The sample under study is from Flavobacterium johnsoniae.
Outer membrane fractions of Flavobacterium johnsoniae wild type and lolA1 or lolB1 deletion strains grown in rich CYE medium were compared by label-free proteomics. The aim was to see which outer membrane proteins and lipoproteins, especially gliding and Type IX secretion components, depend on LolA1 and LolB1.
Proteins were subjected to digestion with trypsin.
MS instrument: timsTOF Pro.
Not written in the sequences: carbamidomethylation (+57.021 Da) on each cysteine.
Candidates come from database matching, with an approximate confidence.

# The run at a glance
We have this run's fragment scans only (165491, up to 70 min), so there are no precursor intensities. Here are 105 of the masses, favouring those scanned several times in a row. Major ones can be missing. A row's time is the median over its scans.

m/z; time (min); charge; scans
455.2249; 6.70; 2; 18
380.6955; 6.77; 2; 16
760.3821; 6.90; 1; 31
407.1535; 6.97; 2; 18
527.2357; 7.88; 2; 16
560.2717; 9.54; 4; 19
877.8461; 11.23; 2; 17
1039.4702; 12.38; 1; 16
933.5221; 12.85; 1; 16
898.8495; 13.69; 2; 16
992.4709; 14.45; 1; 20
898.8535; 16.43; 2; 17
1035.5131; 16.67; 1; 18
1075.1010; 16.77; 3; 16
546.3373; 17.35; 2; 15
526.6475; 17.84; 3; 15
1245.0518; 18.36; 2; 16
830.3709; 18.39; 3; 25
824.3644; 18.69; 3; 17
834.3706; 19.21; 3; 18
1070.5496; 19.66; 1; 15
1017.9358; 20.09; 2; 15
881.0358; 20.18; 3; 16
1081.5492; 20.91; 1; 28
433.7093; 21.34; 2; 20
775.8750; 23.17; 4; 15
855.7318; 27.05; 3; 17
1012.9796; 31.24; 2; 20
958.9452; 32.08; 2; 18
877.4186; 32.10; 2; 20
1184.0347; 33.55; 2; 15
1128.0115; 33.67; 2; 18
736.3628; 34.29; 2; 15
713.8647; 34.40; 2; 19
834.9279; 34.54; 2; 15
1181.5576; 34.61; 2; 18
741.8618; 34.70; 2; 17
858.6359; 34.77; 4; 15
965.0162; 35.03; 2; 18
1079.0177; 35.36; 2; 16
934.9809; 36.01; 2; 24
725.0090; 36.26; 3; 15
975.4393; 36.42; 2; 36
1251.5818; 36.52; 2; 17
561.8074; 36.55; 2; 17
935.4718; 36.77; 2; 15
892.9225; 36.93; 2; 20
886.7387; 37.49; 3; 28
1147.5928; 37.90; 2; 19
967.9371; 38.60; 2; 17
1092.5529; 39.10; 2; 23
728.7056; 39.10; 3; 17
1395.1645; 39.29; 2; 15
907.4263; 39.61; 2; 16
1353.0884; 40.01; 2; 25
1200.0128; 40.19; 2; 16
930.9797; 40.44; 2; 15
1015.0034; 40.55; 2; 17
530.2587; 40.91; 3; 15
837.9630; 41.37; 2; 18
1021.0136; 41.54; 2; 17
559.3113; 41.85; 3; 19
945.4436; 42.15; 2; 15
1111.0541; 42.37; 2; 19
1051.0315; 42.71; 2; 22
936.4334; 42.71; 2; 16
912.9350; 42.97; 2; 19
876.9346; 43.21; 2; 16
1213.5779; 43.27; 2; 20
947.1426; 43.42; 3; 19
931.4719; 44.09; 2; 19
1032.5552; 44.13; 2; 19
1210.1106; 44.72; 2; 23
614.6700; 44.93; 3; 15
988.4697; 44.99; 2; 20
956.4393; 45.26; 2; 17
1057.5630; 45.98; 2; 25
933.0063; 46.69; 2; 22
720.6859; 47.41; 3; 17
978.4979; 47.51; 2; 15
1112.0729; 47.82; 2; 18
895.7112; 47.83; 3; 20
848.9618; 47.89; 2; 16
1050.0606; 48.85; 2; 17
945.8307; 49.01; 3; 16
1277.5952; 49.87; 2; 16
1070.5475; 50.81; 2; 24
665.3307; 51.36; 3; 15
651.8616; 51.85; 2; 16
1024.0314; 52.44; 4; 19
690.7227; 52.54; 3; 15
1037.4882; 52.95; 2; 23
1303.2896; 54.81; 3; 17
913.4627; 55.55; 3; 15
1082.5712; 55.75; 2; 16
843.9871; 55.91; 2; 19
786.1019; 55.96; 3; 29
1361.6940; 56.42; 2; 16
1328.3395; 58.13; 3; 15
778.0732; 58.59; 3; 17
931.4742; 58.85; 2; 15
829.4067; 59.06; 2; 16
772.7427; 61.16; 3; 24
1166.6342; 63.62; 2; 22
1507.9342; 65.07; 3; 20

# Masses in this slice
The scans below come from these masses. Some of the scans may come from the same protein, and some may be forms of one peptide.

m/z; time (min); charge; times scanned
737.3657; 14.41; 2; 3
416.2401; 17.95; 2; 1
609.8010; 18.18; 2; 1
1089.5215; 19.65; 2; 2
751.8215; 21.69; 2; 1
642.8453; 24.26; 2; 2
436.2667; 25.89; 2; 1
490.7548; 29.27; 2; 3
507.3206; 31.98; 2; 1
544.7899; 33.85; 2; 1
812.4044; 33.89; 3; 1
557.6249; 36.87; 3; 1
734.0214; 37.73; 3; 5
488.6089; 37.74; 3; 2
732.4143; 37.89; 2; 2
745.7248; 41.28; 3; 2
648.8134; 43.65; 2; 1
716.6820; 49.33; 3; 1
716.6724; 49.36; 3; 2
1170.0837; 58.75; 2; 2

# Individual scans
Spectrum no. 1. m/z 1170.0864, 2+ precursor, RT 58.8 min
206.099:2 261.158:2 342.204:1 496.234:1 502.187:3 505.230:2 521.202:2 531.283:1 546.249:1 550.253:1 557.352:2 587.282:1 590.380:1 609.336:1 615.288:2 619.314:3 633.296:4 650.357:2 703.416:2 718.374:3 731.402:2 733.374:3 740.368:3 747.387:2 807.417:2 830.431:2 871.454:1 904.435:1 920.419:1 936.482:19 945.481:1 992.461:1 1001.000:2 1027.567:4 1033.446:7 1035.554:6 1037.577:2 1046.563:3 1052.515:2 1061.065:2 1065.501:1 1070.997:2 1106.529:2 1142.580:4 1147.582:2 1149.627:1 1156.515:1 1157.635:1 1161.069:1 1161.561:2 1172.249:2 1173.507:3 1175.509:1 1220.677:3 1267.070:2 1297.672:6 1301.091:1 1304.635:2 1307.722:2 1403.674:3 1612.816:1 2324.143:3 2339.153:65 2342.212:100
First choice: EAGFDIIDGDSAIVPVMLYDAK
Probability: 90%
Protein: 2-amino-3-ketobutyrate coenzyme A ligase (kbl, A5FM40)
Peak labels: 496.234: y4, 502.187: b5-18, 609.336: y5, 615.288: b6-18, 633.296: b6, 740.368: y6, 936.482: y8, 1033.446: b10, 1035.554: y9, 1161.069: precursor-18(2+), 1161.561: precursor-17(2+), 1173.507: b12-18, 1403.674: b14, 2339.153: precursor

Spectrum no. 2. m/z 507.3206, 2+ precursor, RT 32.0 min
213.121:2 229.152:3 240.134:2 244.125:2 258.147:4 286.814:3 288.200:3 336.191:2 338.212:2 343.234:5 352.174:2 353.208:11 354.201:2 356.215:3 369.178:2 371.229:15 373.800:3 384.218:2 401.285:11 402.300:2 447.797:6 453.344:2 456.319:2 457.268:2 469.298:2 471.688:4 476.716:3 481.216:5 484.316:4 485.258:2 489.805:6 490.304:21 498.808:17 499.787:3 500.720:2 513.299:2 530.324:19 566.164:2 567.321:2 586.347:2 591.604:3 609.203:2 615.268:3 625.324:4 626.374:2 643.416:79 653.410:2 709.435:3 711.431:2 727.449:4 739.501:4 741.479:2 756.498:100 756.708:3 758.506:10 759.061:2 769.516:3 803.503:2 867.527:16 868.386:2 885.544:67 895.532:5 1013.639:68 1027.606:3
First choice: KEIIEILR
Probability: 99%
Protein: 2-amino-3-ketobutyrate coenzyme A ligase (kbl, A5FM40)
Peak labels: 240.134: b2-18, 258.147: b2, 288.200: y2, 343.234: a3, 354.201: b3-17, 356.215: int(EII), 371.229: b3, 401.285: y3, 456.319: a4, 484.316: b4, 485.258: int(EIIE), 498.808: precursor-17(2+), 513.299: y4-17, 530.324: y4, 643.416: y5, 756.498: y6, 867.527: y7-18, 885.544: y7, 1013.639: precursor

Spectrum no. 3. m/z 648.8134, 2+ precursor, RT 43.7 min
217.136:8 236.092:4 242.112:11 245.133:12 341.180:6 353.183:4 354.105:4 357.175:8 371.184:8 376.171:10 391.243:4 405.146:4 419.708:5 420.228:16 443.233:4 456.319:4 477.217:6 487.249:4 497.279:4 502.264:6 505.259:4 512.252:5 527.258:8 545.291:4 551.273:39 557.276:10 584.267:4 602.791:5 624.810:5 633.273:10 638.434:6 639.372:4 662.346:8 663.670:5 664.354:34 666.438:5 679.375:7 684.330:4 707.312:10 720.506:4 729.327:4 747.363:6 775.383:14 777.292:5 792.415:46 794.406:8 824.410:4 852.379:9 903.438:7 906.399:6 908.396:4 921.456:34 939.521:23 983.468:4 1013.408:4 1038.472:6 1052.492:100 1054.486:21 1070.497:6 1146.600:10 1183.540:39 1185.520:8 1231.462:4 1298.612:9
First choice: IMMEQLMCIK
Probability: 99%
Protein: Delta-aminolevulinic acid dehydratase (SAMN05444388_108133, A0A1M5RFL4)
Peak labels: 217.136: a2, 245.133: b2, 376.171: b3, 420.228: y3, 551.273: y4, 633.273: b5, 664.354: y5, 729.327: b6-17, 775.383: y6-17, 792.415: y6, 903.438: y7-18, 921.456: y7, 1052.492: y8, 1183.540: y9

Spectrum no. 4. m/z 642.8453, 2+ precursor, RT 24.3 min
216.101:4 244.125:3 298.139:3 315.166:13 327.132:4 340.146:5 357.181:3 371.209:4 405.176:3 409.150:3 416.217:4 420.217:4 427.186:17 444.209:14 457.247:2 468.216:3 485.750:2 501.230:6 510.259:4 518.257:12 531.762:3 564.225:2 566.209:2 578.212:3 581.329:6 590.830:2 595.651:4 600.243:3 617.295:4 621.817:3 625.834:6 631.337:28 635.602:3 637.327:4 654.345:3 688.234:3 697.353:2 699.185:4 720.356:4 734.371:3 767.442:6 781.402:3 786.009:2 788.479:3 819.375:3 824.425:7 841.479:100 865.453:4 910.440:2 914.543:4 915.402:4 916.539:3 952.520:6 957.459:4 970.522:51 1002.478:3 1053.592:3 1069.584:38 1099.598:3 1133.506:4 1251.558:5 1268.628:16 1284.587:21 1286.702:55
First choice: SQVEPILQENK
Probability: 99%
Protein: ribonucleoside-diphosphate reductase (SAMN05444388_11142, A0A1M7EVJ5)
Peak labels: 216.101: b2, 298.139: b3-17, 315.166: b3, 416.217: a4, 427.186: b4-17, 444.209: b4, 501.230: y4-17, 518.257: y4, 581.329: int(PILQE), 631.337: y5, 654.345: b6, 841.479: y7, 970.522: y8, 1069.584: y9

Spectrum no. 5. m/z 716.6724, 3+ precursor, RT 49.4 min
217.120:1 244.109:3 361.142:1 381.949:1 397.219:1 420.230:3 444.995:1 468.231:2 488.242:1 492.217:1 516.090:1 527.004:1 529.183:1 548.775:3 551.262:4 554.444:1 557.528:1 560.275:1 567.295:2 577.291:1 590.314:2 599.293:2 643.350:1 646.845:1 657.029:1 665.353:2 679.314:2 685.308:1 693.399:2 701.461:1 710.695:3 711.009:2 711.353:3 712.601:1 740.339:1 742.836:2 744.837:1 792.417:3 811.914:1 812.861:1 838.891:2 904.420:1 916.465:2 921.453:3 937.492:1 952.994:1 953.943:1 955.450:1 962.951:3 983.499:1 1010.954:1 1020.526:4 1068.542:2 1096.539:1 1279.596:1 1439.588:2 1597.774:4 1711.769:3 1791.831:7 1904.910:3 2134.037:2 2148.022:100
Relative to scan 3, the neutral mass is about 851.38 Da heavier. Shared peaks include that scan's y3, y4, y6 and y7. Shifted by that mass: scan 3's b2 to 1096.539 (b9 here).
First choice: GWLDHDKIMMEQLMCIK
Probability: 99%
Protein: Delta-aminolevulinic acid dehydratase (SAMN05444388_108133, A0A1M5RFL4)
Peak labels: 244.109: b2, 420.230: y3, 548.775: b9(2+), 551.262: y4, 711.009: precursor-17(3+), 742.836: b12(2+), 792.417: y6, 838.891: y13(2+), 904.420: y7-17, 921.453: y7, 1096.539: b9, 1279.596: y10-17, 1597.774: b13, 1711.769: b14-17, 1791.831: y14, 1904.910: y15, 2148.022: precursor

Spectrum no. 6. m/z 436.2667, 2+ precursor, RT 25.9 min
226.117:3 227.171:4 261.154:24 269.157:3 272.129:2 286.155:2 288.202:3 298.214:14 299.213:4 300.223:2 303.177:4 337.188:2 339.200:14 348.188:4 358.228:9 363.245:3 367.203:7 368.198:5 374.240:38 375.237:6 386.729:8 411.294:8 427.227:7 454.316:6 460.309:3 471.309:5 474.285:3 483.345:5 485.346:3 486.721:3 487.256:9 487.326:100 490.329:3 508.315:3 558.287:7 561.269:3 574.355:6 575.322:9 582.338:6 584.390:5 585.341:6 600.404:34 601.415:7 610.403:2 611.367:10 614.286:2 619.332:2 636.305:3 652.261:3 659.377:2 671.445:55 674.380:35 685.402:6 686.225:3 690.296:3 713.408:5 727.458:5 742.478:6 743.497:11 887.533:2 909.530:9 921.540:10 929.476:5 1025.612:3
First choice: EAAILLNK
Probability: 99%
Protein: Delta-aminolevulinic acid dehydratase (SAMN05444388_108133, A0A1M5RFL4)
Peak labels: 261.154: y2, 272.129: b3, 298.214: int(AIL), 367.203: b4-18, 374.240: y3, 411.294: int(AILL), 487.326: y4, 600.404: y5, 611.367: b6, 671.445: y6, 742.478: y7

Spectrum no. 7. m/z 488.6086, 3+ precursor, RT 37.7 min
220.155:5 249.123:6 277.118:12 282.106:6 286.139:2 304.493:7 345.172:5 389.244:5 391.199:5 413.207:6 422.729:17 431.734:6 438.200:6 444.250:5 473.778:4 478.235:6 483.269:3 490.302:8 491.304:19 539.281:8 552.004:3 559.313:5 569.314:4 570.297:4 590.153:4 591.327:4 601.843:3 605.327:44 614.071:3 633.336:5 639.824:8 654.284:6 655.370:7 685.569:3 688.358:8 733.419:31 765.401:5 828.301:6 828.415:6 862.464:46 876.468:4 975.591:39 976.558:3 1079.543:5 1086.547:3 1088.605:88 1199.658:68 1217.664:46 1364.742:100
First choice: VFELLEKDTTLR
Probability: 99%
Protein: 2-amino-3-ketobutyrate coenzyme A ligase (kbl, A5FM40)
Peak labels: 249.123: int(FE-28), 277.118: int(FE), 389.244: y3, 422.729: y7-18(2+), 431.734: y7(2+), 490.302: y4, 605.327: y5, 733.419: y6, 862.464: y7, 1199.658: y10-18, 1217.664: y10, 1364.742: y11

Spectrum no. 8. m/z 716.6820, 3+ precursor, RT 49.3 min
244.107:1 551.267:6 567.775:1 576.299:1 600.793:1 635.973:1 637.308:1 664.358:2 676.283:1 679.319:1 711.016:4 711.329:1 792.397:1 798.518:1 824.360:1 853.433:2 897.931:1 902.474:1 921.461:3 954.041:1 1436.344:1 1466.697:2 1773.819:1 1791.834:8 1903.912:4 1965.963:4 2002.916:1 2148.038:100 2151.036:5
The same precursor as scan 5 and at about the same time. Recurring here: scan 5's b2, y4, y7 and y14.
First choice: GWLDHDKIMMEQLMCIK
Probability: 90%
Protein: Delta-aminolevulinic acid dehydratase (SAMN05444388_108133, A0A1M5RFL4)
Peak labels: 244.107: b2, 551.267: y4, 664.358: y5, 792.397: y6, 921.461: y7, 1773.819: y14-18, 1791.834: y14

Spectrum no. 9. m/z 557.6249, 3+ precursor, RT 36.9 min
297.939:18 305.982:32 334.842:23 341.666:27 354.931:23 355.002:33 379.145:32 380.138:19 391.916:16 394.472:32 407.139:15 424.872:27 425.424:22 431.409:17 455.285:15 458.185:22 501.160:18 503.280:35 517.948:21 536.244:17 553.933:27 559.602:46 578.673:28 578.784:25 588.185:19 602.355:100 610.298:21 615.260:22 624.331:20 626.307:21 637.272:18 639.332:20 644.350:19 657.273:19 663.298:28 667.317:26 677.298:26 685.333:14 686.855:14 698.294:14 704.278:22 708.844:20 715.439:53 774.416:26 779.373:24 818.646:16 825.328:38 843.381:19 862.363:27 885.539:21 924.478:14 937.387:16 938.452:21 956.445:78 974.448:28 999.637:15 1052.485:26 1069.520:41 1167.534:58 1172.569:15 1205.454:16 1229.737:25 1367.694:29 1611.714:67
First choice: no reliable match

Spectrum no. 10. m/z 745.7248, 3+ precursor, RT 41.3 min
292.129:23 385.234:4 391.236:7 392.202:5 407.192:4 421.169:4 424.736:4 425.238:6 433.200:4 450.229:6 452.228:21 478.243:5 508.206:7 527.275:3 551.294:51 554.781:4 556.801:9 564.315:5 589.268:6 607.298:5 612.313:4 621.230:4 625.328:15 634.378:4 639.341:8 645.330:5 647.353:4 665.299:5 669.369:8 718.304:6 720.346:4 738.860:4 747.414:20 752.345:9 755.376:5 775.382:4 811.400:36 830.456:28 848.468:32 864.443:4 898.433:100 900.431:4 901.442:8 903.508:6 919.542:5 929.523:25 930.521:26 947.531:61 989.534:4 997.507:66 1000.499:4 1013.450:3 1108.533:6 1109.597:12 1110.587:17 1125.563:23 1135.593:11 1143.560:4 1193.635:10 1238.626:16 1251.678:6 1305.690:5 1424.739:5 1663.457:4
First choice: NTVHVPVTVYQVSGEYAMIK
Probability: 99%
Protein: Delta-aminolevulinic acid dehydratase (SAMN05444388_108133, A0A1M5RFL4)
Peak labels: 292.129: int(YQ), 391.236: y3, 421.169: int(GEYA), 424.736: b8(2+), 452.228: b4, 551.294: b5, 554.781: y10-17(2+), 625.328: y5, 669.369: b12(2+), 747.414: b7, 811.400: y7, 830.456: b8-18, 848.468: b8, 898.433: y8, 919.542: a9, 929.523: b9-18, 930.521: b9-17, 947.531: b9, 997.507: y9, 1108.533: y10-17, 1110.587: b10, 1125.563: y10, 1424.739: b13

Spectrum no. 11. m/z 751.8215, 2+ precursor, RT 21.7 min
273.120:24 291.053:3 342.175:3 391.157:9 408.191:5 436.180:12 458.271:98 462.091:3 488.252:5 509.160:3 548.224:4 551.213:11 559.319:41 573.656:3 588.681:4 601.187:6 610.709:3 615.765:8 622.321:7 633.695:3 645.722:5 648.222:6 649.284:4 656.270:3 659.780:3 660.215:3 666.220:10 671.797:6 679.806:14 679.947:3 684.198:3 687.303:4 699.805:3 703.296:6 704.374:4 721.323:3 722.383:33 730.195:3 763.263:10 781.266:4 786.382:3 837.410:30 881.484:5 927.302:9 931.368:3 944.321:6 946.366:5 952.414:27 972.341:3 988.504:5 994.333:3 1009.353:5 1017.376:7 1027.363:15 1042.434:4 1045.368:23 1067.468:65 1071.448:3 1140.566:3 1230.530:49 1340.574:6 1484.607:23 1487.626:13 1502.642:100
First choice: SGQYDDDYTPSVR
Probability: 99%
Protein: Cytochrome oxidase maturation protein, cbb3-type (SAMN05444388_105280, A0A1M7BFC0)
Peak labels: 273.120: b3, 408.191: a4, 436.180: b4, 458.271: y4, 551.213: b5, 559.319: y5, 615.765: y10(2+), 648.222: b6-18, 679.806: y11(2+), 699.805: y12-17(2+), 704.374: y6-18, 722.383: y6, 763.263: b7-18, 781.266: b7, 837.410: y7, 927.302: b8-17, 944.321: b8, 1017.376: a9, 1027.363: b9-18, 1045.368: b9, 1067.468: y9, 1230.530: y10, 1340.574: y11-18, 1502.642: precursor

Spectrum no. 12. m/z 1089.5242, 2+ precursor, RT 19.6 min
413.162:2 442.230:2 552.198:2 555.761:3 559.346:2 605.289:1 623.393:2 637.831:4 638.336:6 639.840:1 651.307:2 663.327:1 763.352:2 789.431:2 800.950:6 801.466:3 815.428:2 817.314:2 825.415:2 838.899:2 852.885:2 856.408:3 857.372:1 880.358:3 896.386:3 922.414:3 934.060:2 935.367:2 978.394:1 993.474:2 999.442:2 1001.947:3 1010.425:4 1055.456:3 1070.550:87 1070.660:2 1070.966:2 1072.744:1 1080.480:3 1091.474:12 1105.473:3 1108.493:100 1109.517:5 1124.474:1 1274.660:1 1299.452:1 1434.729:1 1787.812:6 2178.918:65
First choice: no confident match

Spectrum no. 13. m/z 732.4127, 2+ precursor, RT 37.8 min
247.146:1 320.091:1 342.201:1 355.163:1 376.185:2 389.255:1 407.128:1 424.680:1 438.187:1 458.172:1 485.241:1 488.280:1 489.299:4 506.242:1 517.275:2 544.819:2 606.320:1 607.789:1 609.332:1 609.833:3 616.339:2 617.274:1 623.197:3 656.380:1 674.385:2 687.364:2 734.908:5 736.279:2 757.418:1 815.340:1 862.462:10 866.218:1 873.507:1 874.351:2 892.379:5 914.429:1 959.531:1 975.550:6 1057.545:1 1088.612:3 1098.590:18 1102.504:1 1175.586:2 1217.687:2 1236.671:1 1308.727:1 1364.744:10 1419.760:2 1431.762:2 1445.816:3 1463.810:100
Same neutral mass as scan 7, in a different charge state and at about the same time. Recurring here: that scan's y7, y10 and y11.
First choice: VFELLEKDTTLR
Probability: 99%
Protein: 2-amino-3-ketobutyrate coenzyme A ligase (kbl, A5FM40)
Peak labels: 247.146: b2, 376.185: b3, 389.255: y3, 488.280: y8(2+), 544.819: y9(2+), 609.332: y10(2+), 862.462: y7, 975.550: y8, 1057.545: b9-18, 1088.612: y9, 1217.687: y10, 1364.744: y11, 1463.810: precursor

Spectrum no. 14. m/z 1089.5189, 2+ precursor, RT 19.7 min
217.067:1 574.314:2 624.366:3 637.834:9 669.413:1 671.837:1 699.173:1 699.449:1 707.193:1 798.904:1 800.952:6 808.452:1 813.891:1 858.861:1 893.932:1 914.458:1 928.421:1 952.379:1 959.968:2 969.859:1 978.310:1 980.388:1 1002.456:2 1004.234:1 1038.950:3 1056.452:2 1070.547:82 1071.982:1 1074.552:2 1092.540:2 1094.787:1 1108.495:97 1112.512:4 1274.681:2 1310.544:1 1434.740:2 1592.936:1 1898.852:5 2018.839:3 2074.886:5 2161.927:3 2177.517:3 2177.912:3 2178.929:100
First choice: unassigned

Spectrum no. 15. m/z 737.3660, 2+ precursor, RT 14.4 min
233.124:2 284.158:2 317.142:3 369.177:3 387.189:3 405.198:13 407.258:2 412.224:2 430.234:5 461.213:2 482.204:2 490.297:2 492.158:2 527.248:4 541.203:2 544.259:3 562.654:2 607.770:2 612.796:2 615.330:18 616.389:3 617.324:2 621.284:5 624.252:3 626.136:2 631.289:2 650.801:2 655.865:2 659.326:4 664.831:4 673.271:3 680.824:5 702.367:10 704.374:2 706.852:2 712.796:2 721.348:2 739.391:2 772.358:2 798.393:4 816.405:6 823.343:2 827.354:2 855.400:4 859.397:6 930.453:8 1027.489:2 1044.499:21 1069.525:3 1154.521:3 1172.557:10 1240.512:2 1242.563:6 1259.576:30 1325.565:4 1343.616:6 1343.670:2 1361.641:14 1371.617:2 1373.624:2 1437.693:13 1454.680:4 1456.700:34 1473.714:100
First choice: ITSQNNNSPIEEK
Probability: 99%
Protein: Cytochrome oxidase maturation protein, cbb3-type (SAMN05444388_105280, A0A1M7BFC0)
Peak labels: 284.158: b3-18, 387.189: y3-18, 405.198: y3, 412.224: b4-18, 430.234: b4, 527.248: b5-17, 615.330: y5, 621.284: y11-18(2+), 680.824: y12(2+), 702.367: y6, 772.358: b7, 798.393: y7-18, 816.405: y7, 859.397: b8, 930.453: y8, 1027.489: y9-17, 1044.499: y9, 1069.525: b10, 1172.557: y10, 1242.563: y11-17, 1259.576: y11, 1343.616: y12-17, 1473.714: precursor

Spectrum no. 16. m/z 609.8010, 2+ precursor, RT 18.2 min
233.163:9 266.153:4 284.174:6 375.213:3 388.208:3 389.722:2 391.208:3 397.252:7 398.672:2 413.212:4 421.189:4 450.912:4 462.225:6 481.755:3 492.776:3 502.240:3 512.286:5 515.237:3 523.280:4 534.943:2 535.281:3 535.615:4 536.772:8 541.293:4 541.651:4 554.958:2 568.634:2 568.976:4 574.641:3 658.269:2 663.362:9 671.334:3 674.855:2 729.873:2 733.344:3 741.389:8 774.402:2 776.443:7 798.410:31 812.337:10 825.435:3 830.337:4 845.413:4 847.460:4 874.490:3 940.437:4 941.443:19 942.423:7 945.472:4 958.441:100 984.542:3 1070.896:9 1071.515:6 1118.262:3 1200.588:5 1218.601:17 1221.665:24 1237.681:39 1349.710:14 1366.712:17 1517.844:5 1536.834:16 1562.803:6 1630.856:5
First choice: FICGTQDIHK
Probability: 99%
Protein: 2-amino-3-ketobutyrate coenzyme A ligase (kbl, A5FM40)
Peak labels: 233.163: a2, 284.174: y2, 397.252: y3, 421.189: b3, 512.286: y4, 741.389: y6, 798.410: y7, 940.437: y8-18, 958.441: y8, 1071.515: y9, 1218.601: precursor

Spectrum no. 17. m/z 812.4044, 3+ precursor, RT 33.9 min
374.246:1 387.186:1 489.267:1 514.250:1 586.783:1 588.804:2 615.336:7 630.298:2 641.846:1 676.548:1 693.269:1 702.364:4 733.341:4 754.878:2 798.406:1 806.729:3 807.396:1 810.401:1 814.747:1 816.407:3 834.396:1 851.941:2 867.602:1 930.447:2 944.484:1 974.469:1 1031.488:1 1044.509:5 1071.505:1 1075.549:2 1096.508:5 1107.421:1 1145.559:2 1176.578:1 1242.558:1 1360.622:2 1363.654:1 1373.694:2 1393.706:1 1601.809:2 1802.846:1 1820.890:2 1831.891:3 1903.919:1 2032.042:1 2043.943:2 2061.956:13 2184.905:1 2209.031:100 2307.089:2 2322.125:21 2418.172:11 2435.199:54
Against scan 15, this peptide measures about 961.47 Da heavier. Shared peaks include that scan's y5, y6, y7, y8 and y9. Moved by the same mass: that scan's b8 to 1820.890 (b16 here).
First choice: ILFDDETKITSQNNNSPIEEK
Probability: 99%
Protein: Cytochrome oxidase maturation protein, cbb3-type (SAMN05444388_105280, A0A1M7BFC0)
Peak labels: 374.246: b3, 387.186: y3-18, 489.267: b4, 586.783: y10(2+), 588.804: b10(2+), 615.336: y5, 630.298: y11(2+), 702.364: y6, 733.341: b6, 798.406: y7-18, 806.729: precursor-17(3+), 810.401: b14(2+), 816.407: y7, 834.396: b7, 851.941: y15(2+), 930.447: y8, 944.484: b8-18, 1031.488: y18(2+), 1044.509: y9, 1071.505: b19-18(2+), 1075.549: b9, 1096.508: y19-17(2+), 1242.558: y11-17, 1360.622: y12, 1373.694: b12-18, 1601.809: y14, 1802.846: b16-18, 1820.890: b16, 1831.891: y16, 2043.943: y18-18, 2061.956: y18, 2209.031: y19, 2322.125: y20, 2435.199: precursor

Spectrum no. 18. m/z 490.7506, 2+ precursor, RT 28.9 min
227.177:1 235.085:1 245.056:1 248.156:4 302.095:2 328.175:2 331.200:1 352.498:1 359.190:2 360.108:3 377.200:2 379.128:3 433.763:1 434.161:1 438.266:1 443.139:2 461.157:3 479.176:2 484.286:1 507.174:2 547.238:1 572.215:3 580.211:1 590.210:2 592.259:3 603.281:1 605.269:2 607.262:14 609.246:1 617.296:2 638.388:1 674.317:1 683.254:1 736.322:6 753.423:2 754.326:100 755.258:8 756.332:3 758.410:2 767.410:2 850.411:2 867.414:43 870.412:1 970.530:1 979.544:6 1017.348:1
Compared with scan 17, the neutral mass is about 1454.70 Da lighter. Shifted by that mass: that scan's y18 to 607.262 (y5 here), y19 to 754.326 (y6 here), y20 to 867.414 (y7 here).
First choice: ILFDDETK
Probability: 98%
Protein: Cytochrome oxidase maturation protein, cbb3-type (SAMN05444388_105280, A0A1M7BFC0)
Peak labels: 227.177: b2, 248.156: y2, 359.190: y3-18, 360.108: int(DDE), 377.200: y3, 507.174: int(FDDE), 607.262: y5, 736.322: y6-18, 754.326: y6, 867.414: y7

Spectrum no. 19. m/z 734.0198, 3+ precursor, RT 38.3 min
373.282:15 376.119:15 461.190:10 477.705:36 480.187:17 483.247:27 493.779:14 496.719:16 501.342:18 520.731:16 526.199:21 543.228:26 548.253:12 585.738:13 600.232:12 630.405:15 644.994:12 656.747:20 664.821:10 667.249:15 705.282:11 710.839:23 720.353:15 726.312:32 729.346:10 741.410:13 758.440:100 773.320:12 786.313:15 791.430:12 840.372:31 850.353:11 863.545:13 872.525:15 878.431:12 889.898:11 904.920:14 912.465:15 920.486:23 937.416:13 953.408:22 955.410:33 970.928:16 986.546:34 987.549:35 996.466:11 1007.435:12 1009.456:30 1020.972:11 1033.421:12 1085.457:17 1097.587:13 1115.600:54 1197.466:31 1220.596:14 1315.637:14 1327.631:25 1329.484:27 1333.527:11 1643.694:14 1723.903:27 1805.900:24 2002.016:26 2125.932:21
First choice: YRYENNNMEDLEQQLIK
Probability: 99%
Protein: 2-amino-3-ketobutyrate coenzyme A ligase (kbl, A5FM40)
Peak labels: 373.282: y3, 376.119: int(MED), 477.705: b7(2+), 493.779: y8(2+), 501.342: y4, 543.228: b8(2+), 656.747: b10-17(2+), 726.312: b5, 729.346: y12-17(2+), 741.410: y6-17, 758.440: y6, 786.313: b12(2+), 840.372: b6, 850.353: b13(2+), 970.928: b15(2+), 986.546: y8, 987.549: y8 13C, 1085.457: b8, 1097.587: y9-18, 1115.600: y9, 1197.466: b9-17

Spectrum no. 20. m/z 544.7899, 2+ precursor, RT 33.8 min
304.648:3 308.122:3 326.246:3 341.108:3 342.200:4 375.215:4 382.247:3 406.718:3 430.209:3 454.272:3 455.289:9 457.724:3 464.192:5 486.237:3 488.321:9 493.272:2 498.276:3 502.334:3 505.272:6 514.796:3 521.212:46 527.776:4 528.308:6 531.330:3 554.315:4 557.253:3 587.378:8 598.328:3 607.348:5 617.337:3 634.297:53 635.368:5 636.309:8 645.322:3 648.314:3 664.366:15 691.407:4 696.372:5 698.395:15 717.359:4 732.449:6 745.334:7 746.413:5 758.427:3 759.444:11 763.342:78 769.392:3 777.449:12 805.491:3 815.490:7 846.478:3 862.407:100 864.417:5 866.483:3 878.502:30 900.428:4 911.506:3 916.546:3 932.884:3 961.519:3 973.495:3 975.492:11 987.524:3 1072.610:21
First choice: LLVELGCER
Probability: 99%
Protein: ribonucleoside-diphosphate reductase (SAMN05444388_11142, A0A1M7EVJ5)
Peak labels: 326.246: b3, 342.200: int(LVE), 455.289: b4, 464.192: y3, 521.212: y4, 634.297: y5, 745.334: y6-18, 763.342: y6, 862.407: y7, 975.492: y8

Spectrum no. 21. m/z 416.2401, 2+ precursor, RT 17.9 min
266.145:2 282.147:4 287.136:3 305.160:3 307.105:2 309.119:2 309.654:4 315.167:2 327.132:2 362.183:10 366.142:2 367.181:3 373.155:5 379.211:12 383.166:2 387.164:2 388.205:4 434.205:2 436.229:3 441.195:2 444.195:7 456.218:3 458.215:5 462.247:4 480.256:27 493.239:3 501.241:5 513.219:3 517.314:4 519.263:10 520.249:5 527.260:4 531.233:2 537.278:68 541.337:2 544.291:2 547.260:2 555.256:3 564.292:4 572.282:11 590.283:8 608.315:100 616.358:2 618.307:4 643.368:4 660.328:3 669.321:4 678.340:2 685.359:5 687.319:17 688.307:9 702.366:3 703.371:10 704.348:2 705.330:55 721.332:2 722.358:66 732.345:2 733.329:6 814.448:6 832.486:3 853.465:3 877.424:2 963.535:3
First choice: KGEWALK
Probability: 90%
Protein: ribonucleoside-diphosphate reductase (SAMN05444388_11142, A0A1M7EVJ5)
Peak labels: 315.167: b3, 501.241: b4, 517.314: y4, 555.256: b5-17, 572.282: b5, 685.359: b6, 703.371: y6

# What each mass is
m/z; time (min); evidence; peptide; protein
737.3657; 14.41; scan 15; ITSQNNNSPIEEK; Cytochrome oxidase maturation protein, cbb3-type (A0A1M7BFC0)
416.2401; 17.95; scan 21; KGEWALK; ribonucleoside-diphosphate reductase (A0A1M7EVJ5)
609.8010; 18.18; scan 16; FICGTQDIHK; kbl
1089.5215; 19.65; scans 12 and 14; unknown; -
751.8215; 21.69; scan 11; SGQYDDDYTPSVR; Cytochrome oxidase maturation protein, cbb3-type (A0A1M7BFC0)
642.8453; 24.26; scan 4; SQVEPILQENK; ribonucleoside-diphosphate reductase (A0A1M7EVJ5)
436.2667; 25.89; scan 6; EAAILLNK; Delta-aminolevulinic acid dehydratase (A0A1M5RFL4)
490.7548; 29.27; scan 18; ILFDDETK; Cytochrome oxidase maturation protein, cbb3-type (A0A1M7BFC0)
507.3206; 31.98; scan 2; KEIIEILR; kbl
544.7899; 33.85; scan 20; LLVELGCER; ribonucleoside-diphosphate reductase (A0A1M7EVJ5)
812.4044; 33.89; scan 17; ILFDDETKITSQNNNSPIEEK; Cytochrome oxidase maturation protein, cbb3-type (A0A1M7BFC0)
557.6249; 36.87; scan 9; unknown; -
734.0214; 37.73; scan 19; YRYENNNMEDLEQQLIK; kbl
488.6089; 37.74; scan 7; VFELLEKDTTLR; kbl
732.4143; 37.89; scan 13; VFELLEKDTTLR; kbl
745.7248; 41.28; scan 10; NTVHVPVTVYQVSGEYAMIK; Delta-aminolevulinic acid dehydratase (A0A1M5RFL4)
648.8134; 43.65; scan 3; IMMEQLMCIK; Delta-aminolevulinic acid dehydratase (A0A1M5RFL4)
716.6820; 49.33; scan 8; GWLDHDKIMMEQLMCIK; Delta-aminolevulinic acid dehydratase (A0A1M5RFL4)
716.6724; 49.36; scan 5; GWLDHDKIMMEQLMCIK; Delta-aminolevulinic acid dehydratase (A0A1M5RFL4)
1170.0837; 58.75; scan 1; EAGFDIIDGDSAIVPVMLYDAK; kbl

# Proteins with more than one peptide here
- Scans 1, 2, 7, 13, 16 and 19: 5 peptides of 2-amino-3-ketobutyrate coenzyme A ligase (kbl, A5FM40). These scans cover residues 81-90, 151-167, 258-265, 288-299 and 315-336 of its 397 residues.
- Scans 3, 5, 6, 8 and 10: 4 peptides of Delta-aminolevulinic acid dehydratase (SAMN05444388_108133, A0A1M5RFL4). These scans cover residues 269-288, 294-310 and 324-331 of its 331 residues.
- Scans 4, 20 and 21: 3 peptides of ribonucleoside-diphosphate reductase (SAMN05444388_11142, A0A1M7EVJ5). These scans cover residues 2-12, 142-148 and 266-274 of its 325 residues.
- Scans 11, 15, 17 and 18: 4 peptides of Cytochrome oxidase maturation protein, cbb3-type (SAMN05444388_105280, A0A1M7BFC0). These scans cover residues 28-61 of its 63 residues.